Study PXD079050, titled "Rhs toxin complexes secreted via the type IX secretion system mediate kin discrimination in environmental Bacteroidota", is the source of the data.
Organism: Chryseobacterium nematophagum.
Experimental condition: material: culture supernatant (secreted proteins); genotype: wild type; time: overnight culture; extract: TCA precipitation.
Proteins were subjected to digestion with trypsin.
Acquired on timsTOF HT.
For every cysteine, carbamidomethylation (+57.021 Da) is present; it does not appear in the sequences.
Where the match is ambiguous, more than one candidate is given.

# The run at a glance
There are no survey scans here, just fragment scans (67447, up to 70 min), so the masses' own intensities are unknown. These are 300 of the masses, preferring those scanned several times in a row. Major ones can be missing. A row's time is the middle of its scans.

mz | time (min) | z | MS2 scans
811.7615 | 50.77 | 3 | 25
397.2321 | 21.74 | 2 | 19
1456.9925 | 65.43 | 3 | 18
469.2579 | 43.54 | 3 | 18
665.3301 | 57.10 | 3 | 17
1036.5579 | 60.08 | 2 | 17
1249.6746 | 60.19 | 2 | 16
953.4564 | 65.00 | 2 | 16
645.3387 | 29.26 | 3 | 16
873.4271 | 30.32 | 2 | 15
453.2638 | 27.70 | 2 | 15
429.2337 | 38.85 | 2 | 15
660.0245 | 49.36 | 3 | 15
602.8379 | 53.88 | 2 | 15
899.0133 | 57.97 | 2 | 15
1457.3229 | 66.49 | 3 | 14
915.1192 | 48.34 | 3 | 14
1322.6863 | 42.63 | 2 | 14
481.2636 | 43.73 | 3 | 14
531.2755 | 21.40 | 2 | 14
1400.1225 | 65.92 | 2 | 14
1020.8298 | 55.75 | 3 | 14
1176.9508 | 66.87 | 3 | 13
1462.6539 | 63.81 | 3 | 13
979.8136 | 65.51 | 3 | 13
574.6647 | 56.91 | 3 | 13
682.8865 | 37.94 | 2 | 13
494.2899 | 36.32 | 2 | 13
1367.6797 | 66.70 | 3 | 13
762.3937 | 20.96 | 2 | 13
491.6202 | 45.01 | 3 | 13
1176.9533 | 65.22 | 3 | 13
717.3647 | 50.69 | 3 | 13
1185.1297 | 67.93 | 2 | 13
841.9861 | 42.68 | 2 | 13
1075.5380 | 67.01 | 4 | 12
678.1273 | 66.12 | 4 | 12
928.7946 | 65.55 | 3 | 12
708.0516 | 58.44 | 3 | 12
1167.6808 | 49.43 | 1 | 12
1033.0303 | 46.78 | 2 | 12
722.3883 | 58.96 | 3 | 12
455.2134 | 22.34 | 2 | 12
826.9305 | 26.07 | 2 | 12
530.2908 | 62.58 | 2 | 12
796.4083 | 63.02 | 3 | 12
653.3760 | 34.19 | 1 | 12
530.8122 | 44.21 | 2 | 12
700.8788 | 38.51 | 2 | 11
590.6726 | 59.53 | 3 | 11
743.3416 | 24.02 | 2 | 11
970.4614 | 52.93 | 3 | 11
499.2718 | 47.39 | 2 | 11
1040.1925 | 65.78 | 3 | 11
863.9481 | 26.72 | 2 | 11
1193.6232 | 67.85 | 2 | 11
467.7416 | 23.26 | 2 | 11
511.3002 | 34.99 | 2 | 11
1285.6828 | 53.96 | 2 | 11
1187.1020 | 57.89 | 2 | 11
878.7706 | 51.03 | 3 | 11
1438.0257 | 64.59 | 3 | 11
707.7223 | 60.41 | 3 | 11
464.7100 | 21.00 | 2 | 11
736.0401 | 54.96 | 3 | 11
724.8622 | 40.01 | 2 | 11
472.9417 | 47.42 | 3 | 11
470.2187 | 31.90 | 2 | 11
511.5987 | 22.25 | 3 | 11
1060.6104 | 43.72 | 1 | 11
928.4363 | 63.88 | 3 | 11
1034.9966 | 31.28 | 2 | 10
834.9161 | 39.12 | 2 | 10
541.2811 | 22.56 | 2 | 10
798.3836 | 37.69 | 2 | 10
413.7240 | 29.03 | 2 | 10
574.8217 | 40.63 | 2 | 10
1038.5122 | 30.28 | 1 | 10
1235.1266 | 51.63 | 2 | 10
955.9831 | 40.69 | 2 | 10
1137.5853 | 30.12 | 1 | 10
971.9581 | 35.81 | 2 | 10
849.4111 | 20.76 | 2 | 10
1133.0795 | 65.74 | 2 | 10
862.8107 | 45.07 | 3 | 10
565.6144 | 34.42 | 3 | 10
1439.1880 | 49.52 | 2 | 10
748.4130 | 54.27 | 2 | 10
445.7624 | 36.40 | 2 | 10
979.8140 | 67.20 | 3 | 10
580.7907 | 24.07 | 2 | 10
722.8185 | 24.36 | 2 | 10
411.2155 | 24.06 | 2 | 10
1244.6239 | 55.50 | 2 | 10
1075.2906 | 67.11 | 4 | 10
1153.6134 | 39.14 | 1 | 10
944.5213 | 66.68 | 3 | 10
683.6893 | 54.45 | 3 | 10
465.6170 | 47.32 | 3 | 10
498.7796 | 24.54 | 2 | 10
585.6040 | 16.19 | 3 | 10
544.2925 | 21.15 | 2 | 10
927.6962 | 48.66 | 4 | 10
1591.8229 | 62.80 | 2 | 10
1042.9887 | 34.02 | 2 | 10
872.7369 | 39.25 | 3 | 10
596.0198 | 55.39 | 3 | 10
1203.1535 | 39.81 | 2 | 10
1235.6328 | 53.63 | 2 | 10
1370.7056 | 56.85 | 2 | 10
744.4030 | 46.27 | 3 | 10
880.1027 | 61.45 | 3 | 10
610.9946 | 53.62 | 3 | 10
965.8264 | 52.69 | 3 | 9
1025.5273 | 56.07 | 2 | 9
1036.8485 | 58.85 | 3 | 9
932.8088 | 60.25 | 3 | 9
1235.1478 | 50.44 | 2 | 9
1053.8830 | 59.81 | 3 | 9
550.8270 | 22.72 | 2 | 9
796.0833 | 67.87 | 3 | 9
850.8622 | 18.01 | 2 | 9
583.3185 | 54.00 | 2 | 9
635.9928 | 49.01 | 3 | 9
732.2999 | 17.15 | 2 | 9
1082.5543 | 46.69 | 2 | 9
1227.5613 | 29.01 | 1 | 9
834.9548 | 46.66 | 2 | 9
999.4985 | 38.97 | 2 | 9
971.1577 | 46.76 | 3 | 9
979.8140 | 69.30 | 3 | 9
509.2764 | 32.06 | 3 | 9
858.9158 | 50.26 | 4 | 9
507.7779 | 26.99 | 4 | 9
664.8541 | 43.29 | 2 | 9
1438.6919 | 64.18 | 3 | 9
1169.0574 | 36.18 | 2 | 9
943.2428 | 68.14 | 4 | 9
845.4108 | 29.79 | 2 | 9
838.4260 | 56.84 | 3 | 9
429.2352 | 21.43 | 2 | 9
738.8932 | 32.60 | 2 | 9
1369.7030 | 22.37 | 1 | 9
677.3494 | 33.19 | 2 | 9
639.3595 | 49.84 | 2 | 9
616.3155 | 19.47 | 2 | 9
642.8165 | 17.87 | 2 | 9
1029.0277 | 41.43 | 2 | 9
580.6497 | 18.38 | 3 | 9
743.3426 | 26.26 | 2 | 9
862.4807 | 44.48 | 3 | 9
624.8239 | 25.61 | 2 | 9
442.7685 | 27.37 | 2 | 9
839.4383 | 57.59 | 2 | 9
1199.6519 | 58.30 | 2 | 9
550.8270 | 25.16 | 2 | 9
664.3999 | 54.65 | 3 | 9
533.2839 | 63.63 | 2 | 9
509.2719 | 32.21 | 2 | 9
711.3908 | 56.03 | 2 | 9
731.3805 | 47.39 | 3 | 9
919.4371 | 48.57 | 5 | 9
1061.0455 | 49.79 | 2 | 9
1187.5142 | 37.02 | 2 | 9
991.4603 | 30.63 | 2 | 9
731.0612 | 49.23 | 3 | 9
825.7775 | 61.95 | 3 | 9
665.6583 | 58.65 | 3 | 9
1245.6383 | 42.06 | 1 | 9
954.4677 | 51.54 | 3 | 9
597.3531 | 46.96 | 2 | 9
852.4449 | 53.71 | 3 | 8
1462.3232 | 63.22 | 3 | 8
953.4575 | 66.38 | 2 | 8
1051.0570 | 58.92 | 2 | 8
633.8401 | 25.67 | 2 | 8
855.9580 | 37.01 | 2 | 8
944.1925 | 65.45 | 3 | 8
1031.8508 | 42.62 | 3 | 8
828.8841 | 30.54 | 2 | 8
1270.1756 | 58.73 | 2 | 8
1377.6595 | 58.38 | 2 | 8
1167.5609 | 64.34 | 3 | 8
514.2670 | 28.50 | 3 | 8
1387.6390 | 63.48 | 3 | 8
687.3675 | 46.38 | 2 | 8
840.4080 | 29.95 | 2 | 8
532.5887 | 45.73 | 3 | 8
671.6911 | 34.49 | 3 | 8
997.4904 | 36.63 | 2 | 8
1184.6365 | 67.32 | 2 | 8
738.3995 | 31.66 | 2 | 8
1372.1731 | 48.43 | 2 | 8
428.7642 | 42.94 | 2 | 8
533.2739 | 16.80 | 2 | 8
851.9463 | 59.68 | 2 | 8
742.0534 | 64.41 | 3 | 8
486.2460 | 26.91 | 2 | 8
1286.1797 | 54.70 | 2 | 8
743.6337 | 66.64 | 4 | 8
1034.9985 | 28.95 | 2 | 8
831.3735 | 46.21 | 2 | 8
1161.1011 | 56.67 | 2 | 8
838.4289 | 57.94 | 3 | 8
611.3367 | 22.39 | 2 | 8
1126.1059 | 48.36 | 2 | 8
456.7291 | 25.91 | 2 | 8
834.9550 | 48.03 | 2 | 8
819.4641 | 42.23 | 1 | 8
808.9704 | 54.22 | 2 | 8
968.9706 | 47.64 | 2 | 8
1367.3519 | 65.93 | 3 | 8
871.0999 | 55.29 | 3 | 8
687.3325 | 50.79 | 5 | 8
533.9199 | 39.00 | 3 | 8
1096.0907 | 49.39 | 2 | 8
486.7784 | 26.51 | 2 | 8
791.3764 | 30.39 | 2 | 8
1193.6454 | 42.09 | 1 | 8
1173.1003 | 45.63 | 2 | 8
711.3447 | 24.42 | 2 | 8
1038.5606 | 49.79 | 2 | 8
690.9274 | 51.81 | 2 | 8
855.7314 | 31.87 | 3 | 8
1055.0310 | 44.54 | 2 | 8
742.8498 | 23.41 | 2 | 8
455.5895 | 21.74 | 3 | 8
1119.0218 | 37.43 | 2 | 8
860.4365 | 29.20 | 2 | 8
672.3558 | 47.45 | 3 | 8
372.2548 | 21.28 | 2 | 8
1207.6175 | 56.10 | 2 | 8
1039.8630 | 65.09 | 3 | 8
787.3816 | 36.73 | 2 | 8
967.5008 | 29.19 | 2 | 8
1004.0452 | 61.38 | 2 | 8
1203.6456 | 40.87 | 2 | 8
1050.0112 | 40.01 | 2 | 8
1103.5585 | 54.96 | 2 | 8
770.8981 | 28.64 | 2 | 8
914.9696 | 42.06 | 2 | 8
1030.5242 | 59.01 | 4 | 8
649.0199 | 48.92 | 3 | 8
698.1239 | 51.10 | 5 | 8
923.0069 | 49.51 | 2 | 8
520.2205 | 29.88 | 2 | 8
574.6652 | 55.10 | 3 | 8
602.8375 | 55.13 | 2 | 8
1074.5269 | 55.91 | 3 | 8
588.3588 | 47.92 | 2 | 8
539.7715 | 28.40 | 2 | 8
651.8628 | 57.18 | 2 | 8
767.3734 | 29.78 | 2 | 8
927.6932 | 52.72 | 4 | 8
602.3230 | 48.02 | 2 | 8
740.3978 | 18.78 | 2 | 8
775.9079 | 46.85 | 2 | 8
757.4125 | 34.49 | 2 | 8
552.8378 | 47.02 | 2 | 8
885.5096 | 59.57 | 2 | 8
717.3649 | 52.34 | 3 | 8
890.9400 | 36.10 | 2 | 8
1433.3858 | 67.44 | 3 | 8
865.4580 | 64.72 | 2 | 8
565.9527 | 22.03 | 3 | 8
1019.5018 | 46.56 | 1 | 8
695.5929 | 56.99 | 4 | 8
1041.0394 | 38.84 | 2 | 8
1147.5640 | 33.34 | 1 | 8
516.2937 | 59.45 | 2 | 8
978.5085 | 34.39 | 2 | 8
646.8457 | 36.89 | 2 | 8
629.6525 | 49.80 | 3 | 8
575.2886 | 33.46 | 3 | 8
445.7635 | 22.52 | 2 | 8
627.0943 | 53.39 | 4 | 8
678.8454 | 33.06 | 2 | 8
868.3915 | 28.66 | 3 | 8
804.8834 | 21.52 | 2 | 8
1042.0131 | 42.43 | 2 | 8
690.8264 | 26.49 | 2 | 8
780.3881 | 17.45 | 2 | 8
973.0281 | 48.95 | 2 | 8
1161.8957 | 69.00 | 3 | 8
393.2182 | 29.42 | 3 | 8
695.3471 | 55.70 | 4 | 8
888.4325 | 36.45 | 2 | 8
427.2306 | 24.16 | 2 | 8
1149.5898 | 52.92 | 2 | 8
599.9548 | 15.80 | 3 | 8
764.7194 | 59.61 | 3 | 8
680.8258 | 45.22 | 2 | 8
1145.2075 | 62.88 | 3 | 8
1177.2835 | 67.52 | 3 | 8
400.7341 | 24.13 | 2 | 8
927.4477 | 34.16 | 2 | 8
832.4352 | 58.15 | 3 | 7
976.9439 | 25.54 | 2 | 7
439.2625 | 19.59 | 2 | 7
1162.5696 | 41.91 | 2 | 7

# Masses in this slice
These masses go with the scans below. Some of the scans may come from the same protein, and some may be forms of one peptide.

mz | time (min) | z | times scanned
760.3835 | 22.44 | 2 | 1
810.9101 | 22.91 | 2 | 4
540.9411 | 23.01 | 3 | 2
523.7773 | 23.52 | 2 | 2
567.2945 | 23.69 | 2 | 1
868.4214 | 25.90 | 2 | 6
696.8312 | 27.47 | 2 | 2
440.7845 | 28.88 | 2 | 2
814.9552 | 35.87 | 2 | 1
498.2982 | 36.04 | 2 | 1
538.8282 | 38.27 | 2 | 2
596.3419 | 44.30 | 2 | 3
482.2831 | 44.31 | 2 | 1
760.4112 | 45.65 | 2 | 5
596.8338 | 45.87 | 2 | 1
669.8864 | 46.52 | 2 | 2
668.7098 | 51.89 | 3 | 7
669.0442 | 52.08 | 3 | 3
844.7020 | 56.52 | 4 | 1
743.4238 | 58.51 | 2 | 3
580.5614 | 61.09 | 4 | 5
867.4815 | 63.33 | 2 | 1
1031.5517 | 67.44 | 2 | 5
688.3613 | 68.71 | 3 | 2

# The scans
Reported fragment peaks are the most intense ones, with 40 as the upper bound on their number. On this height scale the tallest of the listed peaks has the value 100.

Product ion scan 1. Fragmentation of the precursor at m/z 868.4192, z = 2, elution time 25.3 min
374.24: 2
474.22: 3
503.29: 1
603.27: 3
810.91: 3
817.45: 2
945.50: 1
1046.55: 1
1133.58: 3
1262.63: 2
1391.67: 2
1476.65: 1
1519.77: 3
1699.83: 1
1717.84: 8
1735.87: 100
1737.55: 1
Call: DTKEESTQNSLENIK
Conf.: very high, 99%
Assigned peaks: 374.24 -> y3+, 474.22 -> b4+, 503.29 -> y4+, 603.27 -> b5+, 810.91 -> y14++, 817.45 -> y7+, 945.50 -> y8+, 1046.55 -> y9+, 1133.58 -> y10+, 1262.63 -> y11+, 1391.67 -> y12+, 1476.65 -> b13+, 1519.77 -> y13+

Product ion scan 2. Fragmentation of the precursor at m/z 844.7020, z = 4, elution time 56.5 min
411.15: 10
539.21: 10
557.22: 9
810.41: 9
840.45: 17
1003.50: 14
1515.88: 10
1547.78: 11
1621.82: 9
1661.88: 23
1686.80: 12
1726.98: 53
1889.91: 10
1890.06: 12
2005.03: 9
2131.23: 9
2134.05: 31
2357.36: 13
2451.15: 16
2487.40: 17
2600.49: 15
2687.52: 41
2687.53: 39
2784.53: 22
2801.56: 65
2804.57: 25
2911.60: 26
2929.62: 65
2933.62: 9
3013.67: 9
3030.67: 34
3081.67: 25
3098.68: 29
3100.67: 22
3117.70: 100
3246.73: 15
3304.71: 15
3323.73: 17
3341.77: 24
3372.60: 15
Call: EESTQNSLENIKIYPNPVKDLLNIELPHK
Conf.: high, 90%
Assigned peaks: 557.22 -> b5-H2O+, 840.45 -> precursor-NH3++++, 1515.88 -> y13+, 1726.98 -> y15+, 1890.06 -> y16+, 2131.23 -> y18+, 2487.40 -> y21+, 2600.49 -> y22+, 2687.52 -> y23+, 2784.53 -> y24-NH3+, 2801.56 -> y24+, 2911.60 -> y25-H2O+, 2929.62 -> y25+, 3013.67 -> y26-NH3+, 3030.67 -> y26+, 3100.67 -> y27-NH3+, 3117.70 -> y27+, 3246.73 -> y28+

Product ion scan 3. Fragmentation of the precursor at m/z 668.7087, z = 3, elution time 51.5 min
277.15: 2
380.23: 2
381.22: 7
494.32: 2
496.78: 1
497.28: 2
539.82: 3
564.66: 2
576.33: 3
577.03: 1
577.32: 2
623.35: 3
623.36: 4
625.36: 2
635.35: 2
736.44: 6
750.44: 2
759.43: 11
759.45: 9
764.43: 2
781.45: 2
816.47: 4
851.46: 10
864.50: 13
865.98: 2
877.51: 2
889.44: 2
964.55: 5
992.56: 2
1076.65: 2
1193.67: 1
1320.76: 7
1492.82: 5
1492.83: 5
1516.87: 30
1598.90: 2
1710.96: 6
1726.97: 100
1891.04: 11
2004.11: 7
Call: IYPNPVKDLLN(+0.98)IELPHK
Conf.: very high, 99%
Assigned peaks: 381.22 -> y3+, 494.32 -> y4+, 623.35 -> y5+, 736.44 -> y6+, 851.46 -> y7+, 864.50 -> y15++, 964.55 -> y8+, 1320.76 -> y11+, 1492.82 -> b13-H2O+, 1516.87 -> y13+, 1710.96 -> y15-NH3+, 1891.04 -> y16+, 2004.11 -> precursor+

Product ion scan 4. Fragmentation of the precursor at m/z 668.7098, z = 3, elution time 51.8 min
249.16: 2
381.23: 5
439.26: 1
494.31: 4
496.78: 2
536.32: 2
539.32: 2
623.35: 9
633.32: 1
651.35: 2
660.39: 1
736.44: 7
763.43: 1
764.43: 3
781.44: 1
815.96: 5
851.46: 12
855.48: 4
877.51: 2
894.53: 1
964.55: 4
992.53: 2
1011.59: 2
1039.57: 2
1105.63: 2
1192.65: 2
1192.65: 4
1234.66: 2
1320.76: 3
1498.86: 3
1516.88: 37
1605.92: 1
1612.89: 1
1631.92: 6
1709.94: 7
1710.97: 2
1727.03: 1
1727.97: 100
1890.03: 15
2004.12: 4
The same precursor as scan 3 and at about the same time. Recurring here: scan 3's y3+, y4+, y5+, y6+, y7+, y8+, y11+ and y13+.
Call: IYPNPVKDLLN(+0.98)IELPHK
Conf.: very high, 99%
Assigned peaks: 249.16 -> a2+, 381.23 -> y3+, 494.31 -> y4+, 536.32 -> internal-PNPVK, 539.32 -> y9++, 623.35 -> y5+, 651.35 -> internal-PNPVKD, 736.44 -> y6+, 815.96 -> y14++, 851.46 -> y7+, 855.48 -> y15-H2O++, 964.55 -> y8+, 1192.65 -> y10+, 1320.76 -> y11+, 1498.86 -> y13-H2O+, 1516.88 -> y13+, 1612.89 -> y14-H2O+, 1709.94 -> y15-H2O+, 1710.97 -> y15-NH3+, 1727.97 -> y15+, 2004.12 -> precursor+

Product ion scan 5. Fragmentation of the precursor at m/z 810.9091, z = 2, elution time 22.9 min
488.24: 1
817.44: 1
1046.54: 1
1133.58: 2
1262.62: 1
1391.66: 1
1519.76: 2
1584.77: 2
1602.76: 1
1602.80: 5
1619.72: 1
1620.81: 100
Compared with scan 1, the neutral mass is about 115.02 Da lighter. Shared peaks include that scan's y7+, y9+, y10+, y11+, y12+ and y13+. Moved by the same mass: scan 1's b5+ to 488.24 (b4+ here).
Call: TKEESTQNSLENIK
Conf.: high, 90%
Assigned peaks: 488.24 -> b4+, 817.44 -> y7+, 1046.54 -> y9+, 1133.58 -> y10+, 1262.62 -> y11+, 1391.66 -> y12+, 1519.76 -> y13+, 1620.81 -> precursor+

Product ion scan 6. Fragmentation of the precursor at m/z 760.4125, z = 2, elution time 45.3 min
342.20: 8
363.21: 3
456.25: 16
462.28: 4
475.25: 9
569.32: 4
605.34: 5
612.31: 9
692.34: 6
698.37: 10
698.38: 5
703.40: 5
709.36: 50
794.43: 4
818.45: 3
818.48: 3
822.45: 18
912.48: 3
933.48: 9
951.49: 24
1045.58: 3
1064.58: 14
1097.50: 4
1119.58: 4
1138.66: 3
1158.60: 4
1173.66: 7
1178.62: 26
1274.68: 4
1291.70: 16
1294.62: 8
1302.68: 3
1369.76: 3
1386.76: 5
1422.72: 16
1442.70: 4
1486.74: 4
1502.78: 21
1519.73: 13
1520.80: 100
Call: DLLNIELPHKVND
Conf.: very high, 99%
Assigned peaks: 342.20 -> b3+, 363.21 -> internal-PHK, 456.25 -> b4+, 462.28 -> internal-PHKV, 475.25 -> y4+, 569.32 -> b5+, 612.31 -> y5+, 692.34 -> y6-NH3+, 698.37 -> b6+, 709.36 -> y6+, 794.43 -> b7-NH3+, 822.45 -> y7+, 933.48 -> y8-H2O+, 951.49 -> y8+, 1045.58 -> b9+, 1064.58 -> y9+, 1173.66 -> b10+, 1178.62 -> y10+, 1274.68 -> y11-NH3+, 1291.70 -> y11+, 1369.76 -> b12-NH3+, 1386.76 -> b12+

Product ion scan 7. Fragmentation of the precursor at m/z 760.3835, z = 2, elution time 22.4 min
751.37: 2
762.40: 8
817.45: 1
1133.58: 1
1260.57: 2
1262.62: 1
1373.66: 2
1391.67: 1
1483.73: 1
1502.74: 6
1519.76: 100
Relative to scan 5, this peptide measures about 101.05 Da lighter. The peaks in common include that scan's y7+, y10+, y11+ and y12+.
Call: KEESTQNSLENIK
Conf.: high, 90%
Assigned peaks: 751.37 -> precursor-H2O++, 817.45 -> y7+, 1133.58 -> y10+, 1260.57 -> b11+, 1262.62 -> y11+, 1373.66 -> b12+, 1391.67 -> y12+, 1519.76 -> precursor+

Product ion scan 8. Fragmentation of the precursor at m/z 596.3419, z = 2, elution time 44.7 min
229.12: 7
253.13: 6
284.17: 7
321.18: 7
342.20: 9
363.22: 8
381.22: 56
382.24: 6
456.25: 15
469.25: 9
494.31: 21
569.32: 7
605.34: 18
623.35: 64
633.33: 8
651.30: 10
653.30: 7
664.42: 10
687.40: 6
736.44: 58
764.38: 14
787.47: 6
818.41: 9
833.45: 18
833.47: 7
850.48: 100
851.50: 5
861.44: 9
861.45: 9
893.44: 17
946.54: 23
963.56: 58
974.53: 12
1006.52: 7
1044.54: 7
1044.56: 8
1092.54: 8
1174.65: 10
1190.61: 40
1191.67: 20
Compared with scan 6, the neutral mass is about 328.14 Da lighter. Recurring here: that scan's b3+, b4+ and b5+. Moved by the same mass: that scan's y5+ to 284.17 (y2+ here), y6+ to 381.22 (y3+ here), y7+ to 494.31 (y4+ here), y8+ to 623.35 (y5+ here), y9+ to 736.44 (y6+ here).
Call: DLLNIELPHK
Conf.: very high, 99%
Assigned peaks: 229.12 -> b2+, 284.17 -> y2+, 342.20 -> b3+, 381.22 -> y3+, 456.25 -> b4+, 494.31 -> y4+, 569.32 -> b5+, 605.34 -> y5-H2O+, 623.35 -> y5+, 736.44 -> y6+, 833.45 -> y7-NH3+, 850.48 -> y7+, 946.54 -> y8-NH3+, 963.56 -> y8+, 1191.67 -> precursor+

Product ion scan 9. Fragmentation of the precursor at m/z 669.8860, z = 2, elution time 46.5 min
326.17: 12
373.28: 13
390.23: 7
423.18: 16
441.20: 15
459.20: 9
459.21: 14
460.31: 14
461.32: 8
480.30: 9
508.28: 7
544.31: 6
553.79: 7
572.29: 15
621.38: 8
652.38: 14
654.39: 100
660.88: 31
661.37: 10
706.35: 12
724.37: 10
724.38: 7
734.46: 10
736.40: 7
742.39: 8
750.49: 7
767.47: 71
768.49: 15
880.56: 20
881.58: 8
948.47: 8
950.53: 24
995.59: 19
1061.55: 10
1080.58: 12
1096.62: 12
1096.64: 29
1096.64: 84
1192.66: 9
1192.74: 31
Call: EITDLLGHSLIK
Conf.: very high, 99%
Assigned peaks: 326.17 -> b3-H2O+, 373.28 -> y3+, 441.20 -> b4-H2O+, 459.21 -> b4+, 460.31 -> y4+, 572.29 -> b5+, 654.39 -> y6+, 660.88 -> precursor-H2O++, 661.37 -> precursor-NH3++, 724.38 -> b7-H2O+, 742.39 -> b7+, 767.47 -> y7+, 880.56 -> y8+, 948.47 -> b9-H2O+, 995.59 -> y9+, 1061.55 -> b10-H2O+, 1096.64 -> y10+, 1192.66 -> b11+

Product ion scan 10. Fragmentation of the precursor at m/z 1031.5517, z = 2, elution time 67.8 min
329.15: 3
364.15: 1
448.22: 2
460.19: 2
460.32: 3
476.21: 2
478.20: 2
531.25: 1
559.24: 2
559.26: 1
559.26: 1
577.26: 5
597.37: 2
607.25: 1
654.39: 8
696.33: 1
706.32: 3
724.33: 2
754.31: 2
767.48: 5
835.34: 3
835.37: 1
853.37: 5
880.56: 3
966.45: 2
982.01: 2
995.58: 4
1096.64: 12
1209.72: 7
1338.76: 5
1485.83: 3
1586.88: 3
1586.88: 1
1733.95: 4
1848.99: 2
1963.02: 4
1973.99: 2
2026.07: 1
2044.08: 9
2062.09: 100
Relative to scan 9, the neutral mass is about 723.33 Da heavier. Recurring here: that scan's y4+, y6+, y7+, y8+, y9+ and y10+.
Call: VNDFTFEITDLLGHSLIK
Conf.: very high, 99%
Assigned peaks: 329.15 -> b3+, 364.15 -> internal-DFT, 448.22 -> a4+, 460.32 -> y4+, 476.21 -> b4+, 478.20 -> internal-NDFT, 559.26 -> b5-H2O+, 577.26 -> b5+, 597.37 -> y5+, 654.39 -> y6+, 706.32 -> b6-H2O+, 724.33 -> b6+, 767.48 -> y7+, 853.37 -> b7+, 880.56 -> y8+, 966.45 -> b8+, 982.01 -> y17++, 995.58 -> y9+, 1096.64 -> y10+, 1209.72 -> y11+, 1338.76 -> y12+, 1485.83 -> y13+, 1586.88 -> y14+, 1733.95 -> y15+, 1848.99 -> y16+, 1963.02 -> y17+, 2062.09 -> precursor+

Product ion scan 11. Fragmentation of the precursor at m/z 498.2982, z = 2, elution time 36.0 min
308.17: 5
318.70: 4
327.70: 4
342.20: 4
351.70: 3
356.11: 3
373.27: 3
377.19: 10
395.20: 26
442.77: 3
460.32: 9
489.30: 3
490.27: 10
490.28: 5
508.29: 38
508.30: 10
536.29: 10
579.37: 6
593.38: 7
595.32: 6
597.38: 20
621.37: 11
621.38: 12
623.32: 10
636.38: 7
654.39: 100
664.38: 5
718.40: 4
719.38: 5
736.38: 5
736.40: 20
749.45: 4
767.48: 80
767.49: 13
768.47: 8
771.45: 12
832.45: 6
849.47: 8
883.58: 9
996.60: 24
Relative to scan 9, this peptide measures about 343.18 Da lighter. Shared peaks include scan 9's y4+, y6+ and y7+. Moved by the same mass: scan 9's b11+ to 849.47 (b8+ here).
Call: DLLGHSLIK
Conf.: very high, 99%
Assigned peaks: 318.70 -> y6-H2O++, 327.70 -> y6++, 342.20 -> b3+, 395.20 -> internal-LGHS, 460.32 -> y4+, 489.30 -> precursor-H2O++, 508.29 -> a5+, 536.29 -> b5+, 579.37 -> y5-H2O+, 595.32 -> a6+, 597.38 -> y5+, 623.32 -> b6+, 636.38 -> y6-H2O+, 654.39 -> y6+, 718.40 -> b7-H2O+, 736.40 -> b7+, 767.48 -> y7+, 849.47 -> b8+

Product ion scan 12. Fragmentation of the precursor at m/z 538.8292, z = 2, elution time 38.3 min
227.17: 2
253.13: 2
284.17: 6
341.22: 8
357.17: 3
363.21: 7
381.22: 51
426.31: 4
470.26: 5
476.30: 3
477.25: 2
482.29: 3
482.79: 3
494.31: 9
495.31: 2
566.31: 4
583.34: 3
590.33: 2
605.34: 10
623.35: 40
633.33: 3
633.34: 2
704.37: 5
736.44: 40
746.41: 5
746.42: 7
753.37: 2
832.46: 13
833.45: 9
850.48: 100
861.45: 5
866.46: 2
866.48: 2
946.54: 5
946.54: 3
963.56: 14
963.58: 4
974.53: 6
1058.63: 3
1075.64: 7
Compared with scan 8, this peptide measures about 115.03 Da lighter. The peaks in common include scan 8's y2+, y3+, y4+, y5+, y6+, y7+ and y8+. Shifted by that mass: scan 8's b3+ to 227.17 (b2+ here), b4+ to 341.22 (b3+ here).
Call: LLNIELPHK
Conf.: very high, 99%
Assigned peaks: 227.17 -> b2+, 284.17 -> y2+, 341.22 -> b3+, 357.17 -> internal-NIE, 363.21 -> y3-H2O+, 381.22 -> y3+, 470.26 -> internal-LNIE, 476.30 -> y4-H2O+, 477.25 -> internal-ELPH, 482.29 -> y8++, 494.31 -> y4+, 566.31 -> b5-NH3+, 583.34 -> b5+, 605.34 -> y5-H2O+, 623.35 -> y5+, 736.44 -> y6+, 833.45 -> y7-NH3+, 850.48 -> y7+, 946.54 -> y8-NH3+, 963.56 -> y8+

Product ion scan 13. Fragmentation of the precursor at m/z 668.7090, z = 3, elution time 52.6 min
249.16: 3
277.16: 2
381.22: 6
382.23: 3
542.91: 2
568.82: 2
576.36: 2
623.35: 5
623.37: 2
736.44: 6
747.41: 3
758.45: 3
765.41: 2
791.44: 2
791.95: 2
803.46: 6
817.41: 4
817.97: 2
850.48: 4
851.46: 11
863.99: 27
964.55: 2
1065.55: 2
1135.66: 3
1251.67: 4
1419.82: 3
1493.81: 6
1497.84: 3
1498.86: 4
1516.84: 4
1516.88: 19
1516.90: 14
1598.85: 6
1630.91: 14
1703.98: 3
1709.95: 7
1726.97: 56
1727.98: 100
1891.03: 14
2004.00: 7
The same precursor as scan 3. Recurring here: scan 3's y3+, y5+, y6+, y7+, y8+, y13+ and y16+.
Call: IYPNPVKDLLN(+0.98)IELPHK
Conf.: high, 95%
Assigned peaks: 249.16 -> a2+, 277.16 -> b2+, 381.22 -> y3+, 568.82 -> b10-NH3++, 623.35 -> y5+, 736.44 -> y6+, 803.46 -> b14-H2O++, 851.46 -> y7+, 964.55 -> y8+, 1135.66 -> b10-H2O+, 1251.67 -> b11-NH3+, 1419.82 -> y12+, 1493.81 -> b13-NH3+, 1498.86 -> y13-H2O+, 1516.88 -> y13+, 1630.91 -> y14+, 1709.95 -> y15-H2O+, 1727.98 -> y15+, 1891.03 -> y16+

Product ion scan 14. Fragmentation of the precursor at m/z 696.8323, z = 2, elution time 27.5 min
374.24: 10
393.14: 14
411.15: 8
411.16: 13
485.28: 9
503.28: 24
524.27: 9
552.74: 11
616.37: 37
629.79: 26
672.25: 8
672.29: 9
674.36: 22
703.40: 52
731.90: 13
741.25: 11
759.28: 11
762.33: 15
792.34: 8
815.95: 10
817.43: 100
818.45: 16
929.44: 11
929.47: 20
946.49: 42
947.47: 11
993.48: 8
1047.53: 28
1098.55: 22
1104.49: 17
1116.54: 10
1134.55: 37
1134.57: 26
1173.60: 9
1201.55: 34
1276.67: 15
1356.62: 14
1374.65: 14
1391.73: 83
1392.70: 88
Against scan 1, this peptide measures about 343.17 Da lighter. Shared peaks include scan 1's y3+, y4+ and y7+.
Call: EESTQ(+0.98)NSLENIK
Conf.: very high, 98%
Assigned peaks: 374.24 -> y3+, 485.28 -> y4-H2O+, 503.28 -> y4+, 524.27 -> y9++, 616.37 -> y5+, 672.25 -> b6-H2O+, 703.40 -> y6+, 759.28 -> b7-H2O+, 817.43 -> y7+, 929.44 -> y8-NH3+, 946.49 -> y8+, 1047.53 -> y9+, 1116.54 -> y10-H2O+, 1134.57 -> y10+

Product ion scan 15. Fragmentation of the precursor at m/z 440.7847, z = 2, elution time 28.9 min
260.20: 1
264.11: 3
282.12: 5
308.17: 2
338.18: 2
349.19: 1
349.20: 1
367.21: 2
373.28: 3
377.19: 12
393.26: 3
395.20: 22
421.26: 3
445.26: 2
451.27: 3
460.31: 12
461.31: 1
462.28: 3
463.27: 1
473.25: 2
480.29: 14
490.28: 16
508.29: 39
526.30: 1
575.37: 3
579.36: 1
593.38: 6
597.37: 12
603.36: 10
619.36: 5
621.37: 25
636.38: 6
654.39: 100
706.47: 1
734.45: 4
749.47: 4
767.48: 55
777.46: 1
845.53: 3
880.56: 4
Against scan 11, the neutral mass is about 115.03 Da lighter. Recurring here: scan 11's y4+, y5+, y6+ and y7+. Moved by the same mass: that scan's b5+ to 421.26 (b4+ here), b6+ to 508.29 (b5+ here), b7+ to 621.37 (b6+ here), b8+ to 734.45 (b7+ here).
Call: LLGHSLIK
Conf.: very high, 99%
Assigned peaks: 260.20 -> y2+, 264.11 -> internal-GHS-H2O, 282.12 -> internal-GHS, 308.17 -> internal-LGH, 338.18 -> internal-HSL, 373.28 -> y3+, 393.26 -> a4+, 395.20 -> internal-LGHS, 421.26 -> b4+, 451.27 -> internal-HSLI, 460.31 -> y4+, 480.29 -> a5+, 490.28 -> b5-H2O+, 508.29 -> b5+, 579.36 -> y5-H2O+, 593.38 -> a6+, 597.37 -> y5+, 603.36 -> b6-H2O+, 621.37 -> b6+, 636.38 -> y6-H2O+, 654.39 -> y6+, 734.45 -> b7+, 749.47 -> y7-H2O+, 767.48 -> y7+, 880.56 -> precursor+

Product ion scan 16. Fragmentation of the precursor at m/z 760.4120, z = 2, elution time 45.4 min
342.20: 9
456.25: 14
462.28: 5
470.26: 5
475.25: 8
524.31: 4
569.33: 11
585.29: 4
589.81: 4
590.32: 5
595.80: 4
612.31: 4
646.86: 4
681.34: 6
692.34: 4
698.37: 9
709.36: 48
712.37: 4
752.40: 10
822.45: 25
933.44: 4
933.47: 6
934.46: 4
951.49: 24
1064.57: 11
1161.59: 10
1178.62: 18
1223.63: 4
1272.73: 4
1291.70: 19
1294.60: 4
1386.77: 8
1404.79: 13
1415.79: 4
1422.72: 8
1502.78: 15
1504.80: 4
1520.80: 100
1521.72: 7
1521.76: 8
Same precursor as scan 6 and at about the same time. The peaks in common include scan 6's y4+, y5+, y6+, y7+, y8+, y9+, y10+ and y11+.
Call: DLLNIELPHKVND
Conf.: very high, 99%
Assigned peaks: 342.20 -> b3+, 456.25 -> b4+, 462.28 -> internal-PHKV, 470.26 -> internal-LNIE, 475.25 -> y4+, 569.33 -> b5+, 589.81 -> y10++, 612.31 -> y5+, 681.34 -> b6-NH3+, 692.34 -> y6-NH3+, 698.37 -> b6+, 709.36 -> y6+, 822.45 -> y7+, 933.47 -> y8-H2O+, 934.46 -> y8-NH3+, 951.49 -> y8+, 1064.57 -> y9+, 1161.59 -> y10-NH3+, 1178.62 -> y10+, 1272.73 -> b11+, 1291.70 -> y11+, 1386.77 -> b12+, 1404.79 -> y12+

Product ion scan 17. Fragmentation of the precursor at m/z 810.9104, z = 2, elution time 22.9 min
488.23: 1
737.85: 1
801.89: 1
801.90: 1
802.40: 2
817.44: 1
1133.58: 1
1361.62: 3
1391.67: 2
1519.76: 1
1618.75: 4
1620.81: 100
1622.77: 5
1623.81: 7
The same precursor as scan 5 and at about the same time. Shared peaks include that scan's b4+, y7+, y10+, y12+ and y13+.
Call: TKEESTQNSLENIK
Conf.: high, 90%
Assigned peaks: 488.23 -> b4+, 737.85 -> b13++, 801.90 -> precursor-H2O++, 802.40 -> precursor-NH3++, 817.44 -> y7+, 1133.58 -> y10+, 1361.62 -> b12+, 1391.67 -> y12+, 1519.76 -> y13+, 1620.81 -> precursor+

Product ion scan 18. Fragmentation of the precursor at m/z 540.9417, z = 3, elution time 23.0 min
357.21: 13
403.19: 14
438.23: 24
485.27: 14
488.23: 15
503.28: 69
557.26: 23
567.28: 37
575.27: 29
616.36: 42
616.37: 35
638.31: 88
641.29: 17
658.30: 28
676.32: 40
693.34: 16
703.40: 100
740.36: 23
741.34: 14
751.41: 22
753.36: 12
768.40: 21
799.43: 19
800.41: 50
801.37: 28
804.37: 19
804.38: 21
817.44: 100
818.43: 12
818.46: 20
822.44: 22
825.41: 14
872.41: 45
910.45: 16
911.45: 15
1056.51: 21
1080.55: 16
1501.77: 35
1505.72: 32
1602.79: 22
Compared with scan 1, this peptide measures about 115.02 Da lighter. The peaks in common include that scan's y4+ and y7+. Shifted by that mass: scan 1's b5+ to 488.23 (b4+ here).
Call: TKEESTQNSLENIK
Conf.: very high, 99%
Assigned peaks: 357.21 -> y3-NH3+, 485.27 -> y4-H2O+, 488.23 -> b4+, 503.28 -> y4+, 557.26 -> b5-H2O+, 575.27 -> b5+, 616.37 -> y5+, 658.30 -> b6-H2O+, 676.32 -> b6+, 703.40 -> y6+, 799.43 -> y7-H2O+, 800.41 -> y7-NH3+, 804.37 -> b7+, 817.44 -> y7+

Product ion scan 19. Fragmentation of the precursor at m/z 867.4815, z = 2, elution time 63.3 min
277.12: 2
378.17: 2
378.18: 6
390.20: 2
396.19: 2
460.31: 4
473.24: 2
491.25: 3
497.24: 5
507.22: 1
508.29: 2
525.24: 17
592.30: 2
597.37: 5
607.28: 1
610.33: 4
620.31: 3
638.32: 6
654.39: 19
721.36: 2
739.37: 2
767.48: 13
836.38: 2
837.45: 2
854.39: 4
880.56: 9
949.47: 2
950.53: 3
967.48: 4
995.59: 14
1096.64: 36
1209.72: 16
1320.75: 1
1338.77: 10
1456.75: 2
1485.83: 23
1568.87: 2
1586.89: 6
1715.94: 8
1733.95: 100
Relative to scan 10, this peptide measures about 328.14 Da lighter. Shared peaks include that scan's y7+, y8+, y9+, y10+, y11+, y12+, y13+ and y14+. Shifted by that mass: that scan's b6+ to 396.19 (b3+ here), b7+ to 525.24 (b4+ here), b8+ to 638.32 (b5+ here).
Call: FTFEITDLLGHSLIK
Conf.: very high, 99%
Assigned peaks: 277.12 -> internal-FE, 378.17 -> internal-TFE, 378.18 -> b3-H2O+, 390.20 -> internal-FEI, 396.19 -> b3+, 460.31 -> y4+, 491.25 -> internal-TFEI, 497.24 -> a4+, 507.22 -> b4-H2O+, 525.24 -> b4+, 597.37 -> y5+, 610.33 -> a5+, 620.31 -> b5-H2O+, 638.32 -> b5+, 654.39 -> y6+, 721.36 -> b6-H2O+, 739.37 -> b6+, 767.48 -> y7+, 836.38 -> b7-H2O+, 854.39 -> b7+, 880.56 -> y8+, 949.47 -> b8-H2O+, 967.48 -> b8+, 995.59 -> y9+, 1096.64 -> y10+, 1209.72 -> y11+, 1320.75 -> y12-H2O+, 1338.77 -> y12+, 1456.75 -> b13-H2O+, 1485.83 -> y13+, 1568.87 -> y14-H2O+, 1586.89 -> y14+, 1733.95 -> precursor+

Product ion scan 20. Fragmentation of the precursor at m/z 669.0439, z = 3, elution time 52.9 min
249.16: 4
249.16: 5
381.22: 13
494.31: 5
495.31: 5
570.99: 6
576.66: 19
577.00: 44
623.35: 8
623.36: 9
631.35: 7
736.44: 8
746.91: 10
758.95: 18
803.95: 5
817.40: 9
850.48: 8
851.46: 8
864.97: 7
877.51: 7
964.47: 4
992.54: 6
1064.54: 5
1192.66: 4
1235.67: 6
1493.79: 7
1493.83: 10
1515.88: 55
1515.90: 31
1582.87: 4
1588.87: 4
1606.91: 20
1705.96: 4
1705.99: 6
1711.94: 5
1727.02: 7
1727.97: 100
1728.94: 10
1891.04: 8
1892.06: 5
Compared with scan 4, the neutral mass is about 1.00 Da heavier. The peaks in common include scan 4's y3+, y4+, y5+, y6+, y7+ and y10+. Shifted by that mass: scan 4's y15+ to 1728.94.
Call: IYPN(+0.98)PVKDLLN(+0.98)IELPHK
Conf.: moderate, 65%
Other contenders: IYPNPVKDLLN(+0.98)IELPHK isolated at M+1 - very low, 30%
Assigned peaks, taking the likeliest candidate: 249.16 -> a2+, 381.22 -> y3+, 494.31 -> y4+, 623.35 -> y5+, 736.44 -> y6+, 758.95 -> y13++, 803.95 -> b14-H2O++, 851.46 -> y7+, 864.97 -> y15++, 1192.66 -> y10+, 1493.79 -> b13-H2O+, 1711.94 -> y15-NH3+, 1728.94 -> y15+

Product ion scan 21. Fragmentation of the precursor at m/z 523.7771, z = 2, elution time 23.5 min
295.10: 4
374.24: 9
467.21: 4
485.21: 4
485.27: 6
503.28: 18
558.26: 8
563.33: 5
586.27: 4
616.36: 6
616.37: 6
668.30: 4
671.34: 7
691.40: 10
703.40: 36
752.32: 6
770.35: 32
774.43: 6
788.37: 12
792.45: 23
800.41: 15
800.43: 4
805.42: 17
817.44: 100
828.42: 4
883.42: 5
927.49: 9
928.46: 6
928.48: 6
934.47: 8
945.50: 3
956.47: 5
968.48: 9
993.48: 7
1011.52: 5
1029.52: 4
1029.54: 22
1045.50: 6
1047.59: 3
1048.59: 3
Against scan 18, the neutral mass is about 574.26 Da lighter. Recurring here: scan 18's y4+, y5+, y6+ and y7+.
Call: TQNSLENIK
Conf.: very high, 99%
Assigned peaks: 374.24 -> y3+, 485.27 -> y4-H2O+, 503.28 -> y4+, 616.37 -> y5+, 703.40 -> y6+, 800.41 -> y7-NH3+, 817.44 -> y7+, 883.42 -> b8-NH3+, 927.49 -> y8-H2O+, 928.48 -> y8-NH3+, 945.50 -> y8+

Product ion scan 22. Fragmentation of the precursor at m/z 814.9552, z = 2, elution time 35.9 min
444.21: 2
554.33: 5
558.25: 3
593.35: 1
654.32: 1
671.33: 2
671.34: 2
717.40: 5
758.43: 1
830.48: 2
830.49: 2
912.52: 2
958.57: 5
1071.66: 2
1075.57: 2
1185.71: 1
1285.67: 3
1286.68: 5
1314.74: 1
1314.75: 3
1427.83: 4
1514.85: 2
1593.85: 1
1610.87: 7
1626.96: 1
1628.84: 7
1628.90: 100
Call: NSLENIKIYPNPVK
Conf.: very high, 99%
Assigned peaks: 444.21 -> b4+, 554.33 -> y5+, 558.25 -> b5+, 593.35 -> y10++, 654.32 -> b6-NH3+, 671.33 -> b6+, 717.40 -> y6+, 830.48 -> y7+, 912.52 -> b8+, 958.57 -> y8+, 1071.66 -> y9+, 1075.57 -> b9+, 1185.71 -> y10+, 1286.68 -> b11+, 1314.75 -> y11+, 1427.83 -> y12+, 1514.85 -> y13+, 1628.90 -> precursor+

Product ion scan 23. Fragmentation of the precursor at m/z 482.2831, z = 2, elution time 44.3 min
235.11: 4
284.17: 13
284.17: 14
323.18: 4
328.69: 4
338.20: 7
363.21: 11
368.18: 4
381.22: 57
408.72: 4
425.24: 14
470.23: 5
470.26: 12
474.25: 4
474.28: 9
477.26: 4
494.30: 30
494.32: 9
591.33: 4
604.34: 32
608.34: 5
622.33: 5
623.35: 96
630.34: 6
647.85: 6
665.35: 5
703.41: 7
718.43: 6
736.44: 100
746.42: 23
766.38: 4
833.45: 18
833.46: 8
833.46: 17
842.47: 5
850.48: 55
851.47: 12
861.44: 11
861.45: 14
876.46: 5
Against scan 12, the neutral mass is about 113.09 Da lighter. The peaks in common include that scan's y2+, y3+, y4+, y5+, y6+ and y7+. Moved by the same mass: that scan's b5+ to 470.26 (b4+ here).
Call: LNIELPHK
Conf.: very high, 99%
Assigned peaks: 284.17 -> y2+, 381.22 -> y3+, 470.26 -> b4+, 494.30 -> y4+, 623.35 -> y5+, 718.43 -> y6-H2O+, 736.44 -> y6+, 833.45 -> y7-NH3+, 850.48 -> y7+

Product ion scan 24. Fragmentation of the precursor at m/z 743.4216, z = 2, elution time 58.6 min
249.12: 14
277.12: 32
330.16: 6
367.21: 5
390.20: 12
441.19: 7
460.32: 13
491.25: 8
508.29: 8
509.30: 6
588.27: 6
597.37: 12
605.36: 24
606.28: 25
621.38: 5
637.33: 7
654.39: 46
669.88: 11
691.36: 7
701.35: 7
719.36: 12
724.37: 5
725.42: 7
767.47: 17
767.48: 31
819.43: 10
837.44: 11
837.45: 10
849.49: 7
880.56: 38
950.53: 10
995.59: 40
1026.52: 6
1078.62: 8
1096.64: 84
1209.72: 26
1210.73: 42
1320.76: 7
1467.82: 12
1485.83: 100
Relative to scan 9, this peptide measures about 147.07 Da heavier. Shared peaks include scan 9's y4+, y6+, y7+, y8+, y9+ and y10+. Shifted by that mass: scan 9's b4+ to 606.28 (b5+ here), b5+ to 719.36 (b6+ here).
Call: FEITDLLGHSLIK
Conf.: very high, 99%
Assigned peaks: 249.12 -> a2+, 277.12 -> b2+, 390.20 -> b3+, 460.32 -> y4+, 491.25 -> b4+, 588.27 -> b5-H2O+, 597.37 -> y5+, 605.36 -> y11++, 606.28 -> b5+, 654.39 -> y6+, 669.88 -> y12++, 691.36 -> a6+, 701.35 -> b6-H2O+, 719.36 -> b6+, 767.48 -> y7+, 880.56 -> y8+, 995.59 -> y9+, 1026.52 -> b9+, 1078.62 -> y10-H2O+, 1096.64 -> y10+, 1209.72 -> y11+, 1320.76 -> y12-H2O+, 1485.83 -> precursor+

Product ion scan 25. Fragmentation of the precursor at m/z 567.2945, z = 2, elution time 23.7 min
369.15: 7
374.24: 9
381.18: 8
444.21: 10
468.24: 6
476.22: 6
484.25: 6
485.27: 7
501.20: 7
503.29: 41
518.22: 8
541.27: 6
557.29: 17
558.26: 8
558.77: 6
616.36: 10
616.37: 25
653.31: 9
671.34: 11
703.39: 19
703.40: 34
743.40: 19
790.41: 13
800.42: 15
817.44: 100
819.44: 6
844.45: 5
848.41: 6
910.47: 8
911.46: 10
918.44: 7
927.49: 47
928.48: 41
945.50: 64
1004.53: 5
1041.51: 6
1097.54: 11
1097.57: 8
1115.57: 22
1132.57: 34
Relative to scan 21, this peptide measures about 87.03 Da heavier. Recurring here: that scan's y3+, y4+, y5+, y6+, y7+ and y8+.
Call: STQNSLENIK
Conf.: very high, 99%
Assigned peaks: 374.24 -> y3+, 444.21 -> internal-NSLE, 485.27 -> y4-H2O+, 501.20 -> b5-NH3+, 503.29 -> y4+, 518.22 -> b5+, 616.37 -> y5+, 703.40 -> y6+, 800.42 -> y7-NH3+, 817.44 -> y7+, 927.49 -> y8-H2O+, 928.48 -> y8-NH3+, 945.50 -> y8+

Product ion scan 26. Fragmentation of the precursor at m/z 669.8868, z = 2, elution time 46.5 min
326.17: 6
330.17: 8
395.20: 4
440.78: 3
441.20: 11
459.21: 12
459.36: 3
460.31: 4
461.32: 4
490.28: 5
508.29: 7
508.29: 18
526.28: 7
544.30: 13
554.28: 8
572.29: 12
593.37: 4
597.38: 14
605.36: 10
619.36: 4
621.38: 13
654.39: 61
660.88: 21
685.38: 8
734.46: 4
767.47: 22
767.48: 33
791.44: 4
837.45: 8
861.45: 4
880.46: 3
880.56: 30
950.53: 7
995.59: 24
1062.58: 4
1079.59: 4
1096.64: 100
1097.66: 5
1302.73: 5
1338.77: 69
The same precursor as scan 9 and at about the same time. The peaks in common include scan 9's b4+, b5+, y4+, y6+, y7+, y8+, y9+ and y10+.
Call: EITDLLGHSLIK
Conf.: very high, 99%
Assigned peaks: 326.17 -> b3-H2O+, 330.17 -> internal-ITD, 440.78 -> y8++, 441.20 -> b4-H2O+, 459.21 -> b4+, 460.31 -> y4+, 544.30 -> a5+, 554.28 -> b5-H2O+, 572.29 -> b5+, 597.38 -> y5+, 605.36 -> y11++, 654.39 -> y6+, 660.88 -> precursor-H2O++, 685.38 -> b6+, 767.48 -> y7+, 861.45 -> b8-H2O+, 880.56 -> y8+, 995.59 -> y9+, 1096.64 -> y10+, 1338.77 -> precursor+

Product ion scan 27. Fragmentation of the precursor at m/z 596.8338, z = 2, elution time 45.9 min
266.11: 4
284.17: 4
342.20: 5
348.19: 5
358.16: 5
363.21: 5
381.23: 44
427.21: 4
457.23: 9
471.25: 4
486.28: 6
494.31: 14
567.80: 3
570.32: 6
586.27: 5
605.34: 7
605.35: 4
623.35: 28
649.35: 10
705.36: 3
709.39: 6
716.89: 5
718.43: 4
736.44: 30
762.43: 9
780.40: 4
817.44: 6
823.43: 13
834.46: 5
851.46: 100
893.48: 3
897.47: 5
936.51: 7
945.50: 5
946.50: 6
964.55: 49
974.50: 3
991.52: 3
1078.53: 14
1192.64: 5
Against scan 8, this peptide measures about 0.98 Da heavier. Recurring here: scan 8's b3+, y2+, y3+, y4+, y5+ and y6+. Moved by the same mass: that scan's b4+ to 457.23, b5+ to 570.32, y7+ to 851.46, y8+ to 964.55.
Call: DLLN(+0.98)IELPHK
Conf.: very high, 99%
Assigned peaks: 284.17 -> y2+, 342.20 -> b3+, 363.21 -> y3-H2O+, 381.23 -> y3+, 457.23 -> b4+, 471.25 -> internal-LN(+0.98)IE, 494.31 -> y4+, 570.32 -> b5+, 605.34 -> y5-H2O+, 623.35 -> y5+, 718.43 -> y6-H2O+, 736.44 -> y6+, 851.46 -> y7+, 964.55 -> y8+

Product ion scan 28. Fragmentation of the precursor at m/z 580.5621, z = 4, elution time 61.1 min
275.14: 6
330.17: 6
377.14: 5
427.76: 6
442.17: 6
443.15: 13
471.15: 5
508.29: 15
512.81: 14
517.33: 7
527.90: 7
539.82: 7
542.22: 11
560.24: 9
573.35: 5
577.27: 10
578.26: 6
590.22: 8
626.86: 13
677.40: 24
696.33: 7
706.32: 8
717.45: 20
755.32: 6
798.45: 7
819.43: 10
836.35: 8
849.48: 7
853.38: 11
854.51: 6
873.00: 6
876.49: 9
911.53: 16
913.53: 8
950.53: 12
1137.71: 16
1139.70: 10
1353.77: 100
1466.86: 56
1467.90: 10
Against scan 10, the neutral mass is about 257.13 Da heavier. Shared peaks include scan 10's b5+ and b7+. Shifted by that mass: that scan's y4+ to 717.45 (y6+ here), y5+ to 854.51 (y7+ here), y6+ to 911.53 (y8+ here), y8+ to 1137.71 (y10+ here), y10+ to 1353.77 (y12+ here).
Call: VNDFTFEITDLLGHSLIKEK
Conf.: very high, 99%
Assigned peaks: 330.17 -> internal-ITD, 427.76 -> y7++, 512.81 -> y9++, 517.33 -> y4+, 560.24 -> b5-NH3+, 577.27 -> b5+, 626.86 -> y11++, 677.40 -> y12++, 706.32 -> b6-H2O+, 717.45 -> y6+, 798.45 -> y14++, 836.35 -> b7-NH3+, 853.38 -> b7+, 854.51 -> y7+, 911.53 -> y8+, 1137.71 -> y10+, 1353.77 -> y12+, 1466.86 -> y13+

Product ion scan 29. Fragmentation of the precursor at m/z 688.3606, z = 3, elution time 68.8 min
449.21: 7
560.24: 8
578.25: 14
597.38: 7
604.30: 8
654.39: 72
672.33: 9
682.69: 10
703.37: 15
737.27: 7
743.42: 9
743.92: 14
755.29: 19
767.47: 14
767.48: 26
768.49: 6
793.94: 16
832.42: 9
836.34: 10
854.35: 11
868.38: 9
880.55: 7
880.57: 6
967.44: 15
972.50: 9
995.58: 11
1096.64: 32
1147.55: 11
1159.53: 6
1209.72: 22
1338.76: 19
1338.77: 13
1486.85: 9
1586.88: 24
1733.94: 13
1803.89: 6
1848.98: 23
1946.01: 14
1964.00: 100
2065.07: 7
Relative to scan 10, the neutral mass is about 0.97 Da heavier. Recurring here: that scan's y8+, y9+, y10+, y11+, y12+, y14+, y15+ and y16+. Shifted by that mass: scan 10's b5+ to 578.25, b7+ to 854.35, b8+ to 967.44, y17+ to 1964.00.
Call: VN(+0.98)DFTFEITDLLGHSLIK
Conf.: high, 95%
Assigned peaks: 560.24 -> b5-H2O+, 578.25 -> b5+, 597.38 -> y5+, 654.39 -> y6+, 682.69 -> precursor-NH3+++, 743.42 -> y13++, 743.92 -> y13++ M+1, 767.48 -> y7+, 793.94 -> y14++, 836.34 -> b7-H2O+, 854.35 -> b7+, 880.55 -> y8+, 967.44 -> b8+, 995.58 -> y9+, 1096.64 -> y10+, 1209.72 -> y11+, 1338.76 -> y12+, 1586.88 -> y14+, 1733.94 -> y15+, 1803.89 -> b16+, 1848.98 -> y16+, 1946.01 -> y17-H2O+, 1964.00 -> y17+

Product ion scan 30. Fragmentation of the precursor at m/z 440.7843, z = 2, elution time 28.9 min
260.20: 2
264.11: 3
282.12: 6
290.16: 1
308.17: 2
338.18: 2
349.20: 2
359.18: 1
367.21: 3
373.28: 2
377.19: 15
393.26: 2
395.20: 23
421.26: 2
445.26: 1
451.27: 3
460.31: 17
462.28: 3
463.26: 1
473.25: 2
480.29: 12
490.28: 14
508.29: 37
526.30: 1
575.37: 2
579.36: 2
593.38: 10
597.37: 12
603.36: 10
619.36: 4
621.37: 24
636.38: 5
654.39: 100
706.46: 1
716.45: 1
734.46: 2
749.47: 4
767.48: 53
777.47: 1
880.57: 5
Same precursor as scan 15 and at about the same time. The peaks in common include scan 15's b6+, b7+, y2+, y3+, y4+, y5+, y6+ and y7+.
Call: LLGHSLIK
Conf.: very high, 99%
Assigned peaks: 260.20 -> y2+, 264.11 -> internal-GHS-H2O, 282.12 -> internal-GHS, 308.17 -> internal-LGH, 338.18 -> internal-HSL, 373.28 -> y3+, 393.26 -> a4+, 395.20 -> internal-LGHS, 421.26 -> b4+, 451.27 -> internal-HSLI, 460.31 -> y4+, 480.29 -> a5+, 490.28 -> b5-H2O+, 508.29 -> b5+, 579.36 -> y5-H2O+, 593.38 -> a6+, 597.37 -> y5+, 603.36 -> b6-H2O+, 621.37 -> b6+, 636.38 -> y6-H2O+, 654.39 -> y6+, 706.46 -> a7+, 716.45 -> b7-H2O+, 734.46 -> b7+, 749.47 -> y7-H2O+, 767.48 -> y7+, 880.57 -> precursor+

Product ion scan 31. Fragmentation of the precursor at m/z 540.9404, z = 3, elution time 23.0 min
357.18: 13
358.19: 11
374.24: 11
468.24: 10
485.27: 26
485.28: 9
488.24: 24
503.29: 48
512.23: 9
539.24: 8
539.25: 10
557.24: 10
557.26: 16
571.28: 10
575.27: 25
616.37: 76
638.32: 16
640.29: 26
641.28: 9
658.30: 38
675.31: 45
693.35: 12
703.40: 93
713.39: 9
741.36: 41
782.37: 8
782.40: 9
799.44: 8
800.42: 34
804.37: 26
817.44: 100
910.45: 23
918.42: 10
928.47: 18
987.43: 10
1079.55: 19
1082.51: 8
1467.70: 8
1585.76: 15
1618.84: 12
Same precursor as scan 18 and at about the same time. Shared peaks include that scan's b4+, b5+, b7+, y4+, y5+, y6+ and y7+.
Call: TKEESTQNSLENIK
Conf.: very high, 99%
Assigned peaks: 357.18 -> internal-LEN, 374.24 -> y3+, 485.27 -> y4-H2O+, 488.24 -> b4+, 503.29 -> y4+, 557.26 -> b5-H2O+, 575.27 -> b5+, 616.37 -> y5+, 658.30 -> b6-H2O+, 703.40 -> y6+, 799.44 -> y7-H2O+, 800.42 -> y7-NH3+, 804.37 -> b7+, 817.44 -> y7+, 918.42 -> b8+, 928.47 -> y8-NH3+, 987.43 -> b9-H2O+

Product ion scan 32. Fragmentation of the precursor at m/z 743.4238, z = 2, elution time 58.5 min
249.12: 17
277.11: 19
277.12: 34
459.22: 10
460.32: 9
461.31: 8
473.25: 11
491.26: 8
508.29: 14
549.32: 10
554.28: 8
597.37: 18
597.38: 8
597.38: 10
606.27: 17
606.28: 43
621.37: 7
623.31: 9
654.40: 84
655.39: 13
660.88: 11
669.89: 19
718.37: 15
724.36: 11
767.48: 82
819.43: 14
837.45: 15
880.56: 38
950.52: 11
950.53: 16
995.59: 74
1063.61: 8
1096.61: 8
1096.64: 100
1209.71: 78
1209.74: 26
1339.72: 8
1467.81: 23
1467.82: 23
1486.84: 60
Same precursor as scan 24 and at about the same time. The peaks in common include that scan's y5+, y6+, y7+, y8+, y9+, y10+, y11+ and y12++.
Call: FEITDLLGHSLIK
Conf.: very high, 99%
Assigned peaks: 249.12 -> a2+, 277.12 -> b2+, 460.32 -> y4+, 473.25 -> b4-H2O+, 491.26 -> b4+, 597.38 -> y5+, 606.28 -> b5+, 654.40 -> y6+, 660.88 -> y12-H2O++, 669.89 -> y12++, 767.48 -> y7+, 880.56 -> y8+, 995.59 -> y9+, 1096.64 -> y10+, 1209.71 -> y11+, 1339.72 -> b12+

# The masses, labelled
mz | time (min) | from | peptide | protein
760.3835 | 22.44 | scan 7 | KEESTQNSLENIK | T9SS C-terminal target domain-containing protein (A0A3M7LF37)
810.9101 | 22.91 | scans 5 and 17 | TKEESTQNSLENIK | T9SS C-terminal target domain-containing protein (A0A3M7LF37)
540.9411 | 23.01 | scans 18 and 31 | TKEESTQNSLENIK | T9SS C-terminal target domain-containing protein (A0A3M7LF37)
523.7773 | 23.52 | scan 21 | TQNSLENIK | T9SS C-terminal target domain-containing protein (A0A3M7LF37)
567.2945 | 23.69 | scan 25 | STQNSLENIK | T9SS C-terminal target domain-containing protein (A0A3M7LF37)
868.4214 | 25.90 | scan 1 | DTKEESTQNSLENIK | T9SS C-terminal target domain-containing protein (A0A3M7LF37)
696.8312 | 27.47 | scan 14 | EESTQ(+0.98)NSLENIK | T9SS C-terminal target domain-containing protein (A0A3M7LF37)
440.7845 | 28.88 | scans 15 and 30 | LLGHSLIK | T9SS C-terminal target domain-containing protein (A0A3M7LF37)
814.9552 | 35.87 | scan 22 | NSLENIKIYPNPVK | T9SS C-terminal target domain-containing protein (A0A3M7LF37)
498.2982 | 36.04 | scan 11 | DLLGHSLIK | T9SS C-terminal target domain-containing protein (A0A3M7LF37)
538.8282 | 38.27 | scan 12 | LLNIELPHK | T9SS C-terminal target domain-containing protein (A0A3M7LF37)
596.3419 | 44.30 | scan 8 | DLLNIELPHK | T9SS C-terminal target domain-containing protein (A0A3M7LF37)
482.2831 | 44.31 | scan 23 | LNIELPHK | T9SS C-terminal target domain-containing protein (A0A3M7LF37)
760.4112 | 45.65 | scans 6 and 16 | DLLNIELPHKVND | T9SS C-terminal target domain-containing protein (A0A3M7LF37)
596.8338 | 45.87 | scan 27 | DLLN(+0.98)IELPHK | T9SS C-terminal target domain-containing protein (A0A3M7LF37)
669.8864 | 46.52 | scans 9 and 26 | EITDLLGHSLIK | T9SS C-terminal target domain-containing protein (A0A3M7LF37)
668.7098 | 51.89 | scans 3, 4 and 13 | IYPNPVKDLLN(+0.98)IELPHK | T9SS C-terminal target domain-containing protein (A0A3M7LF37)
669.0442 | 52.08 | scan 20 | IYPN(+0.98)PVKDLLN(+0.98)IELPHK (uncertain) | T9SS C-terminal target domain-containing protein (A0A3M7LF37)
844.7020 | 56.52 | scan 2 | EESTQNSLENIKIYPNPVKDLLNIELPHK | T9SS C-terminal target domain-containing protein (A0A3M7LF37)
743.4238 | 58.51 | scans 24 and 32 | FEITDLLGHSLIK | T9SS C-terminal target domain-containing protein (A0A3M7LF37)
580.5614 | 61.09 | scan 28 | VNDFTFEITDLLGHSLIKEK | T9SS C-terminal target domain-containing protein (A0A3M7LF37)
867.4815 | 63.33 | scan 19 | FTFEITDLLGHSLIK | T9SS C-terminal target domain-containing protein (A0A3M7LF37)
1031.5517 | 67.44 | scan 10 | VNDFTFEITDLLGHSLIK | T9SS C-terminal target domain-containing protein (A0A3M7LF37)
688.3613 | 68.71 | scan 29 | VN(+0.98)DFTFEITDLLGHSLIK | T9SS C-terminal target domain-containing protein (A0A3M7LF37)

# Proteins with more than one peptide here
- Scans 1, 2, 3, 4, 5, 6, 7, 8, 9, 10, 11, 12, 13, 14, 15, 16, 17, 18, 19, 20, 21, 22, 23, 24, 25, 26, 27, 28, 29, 30, 31 and 32: 20 peptides of T9SS C-terminal target domain-containing protein (D1632_10965, A0A3M7LF37). These scans cover residues 308-359 of its 393 residues.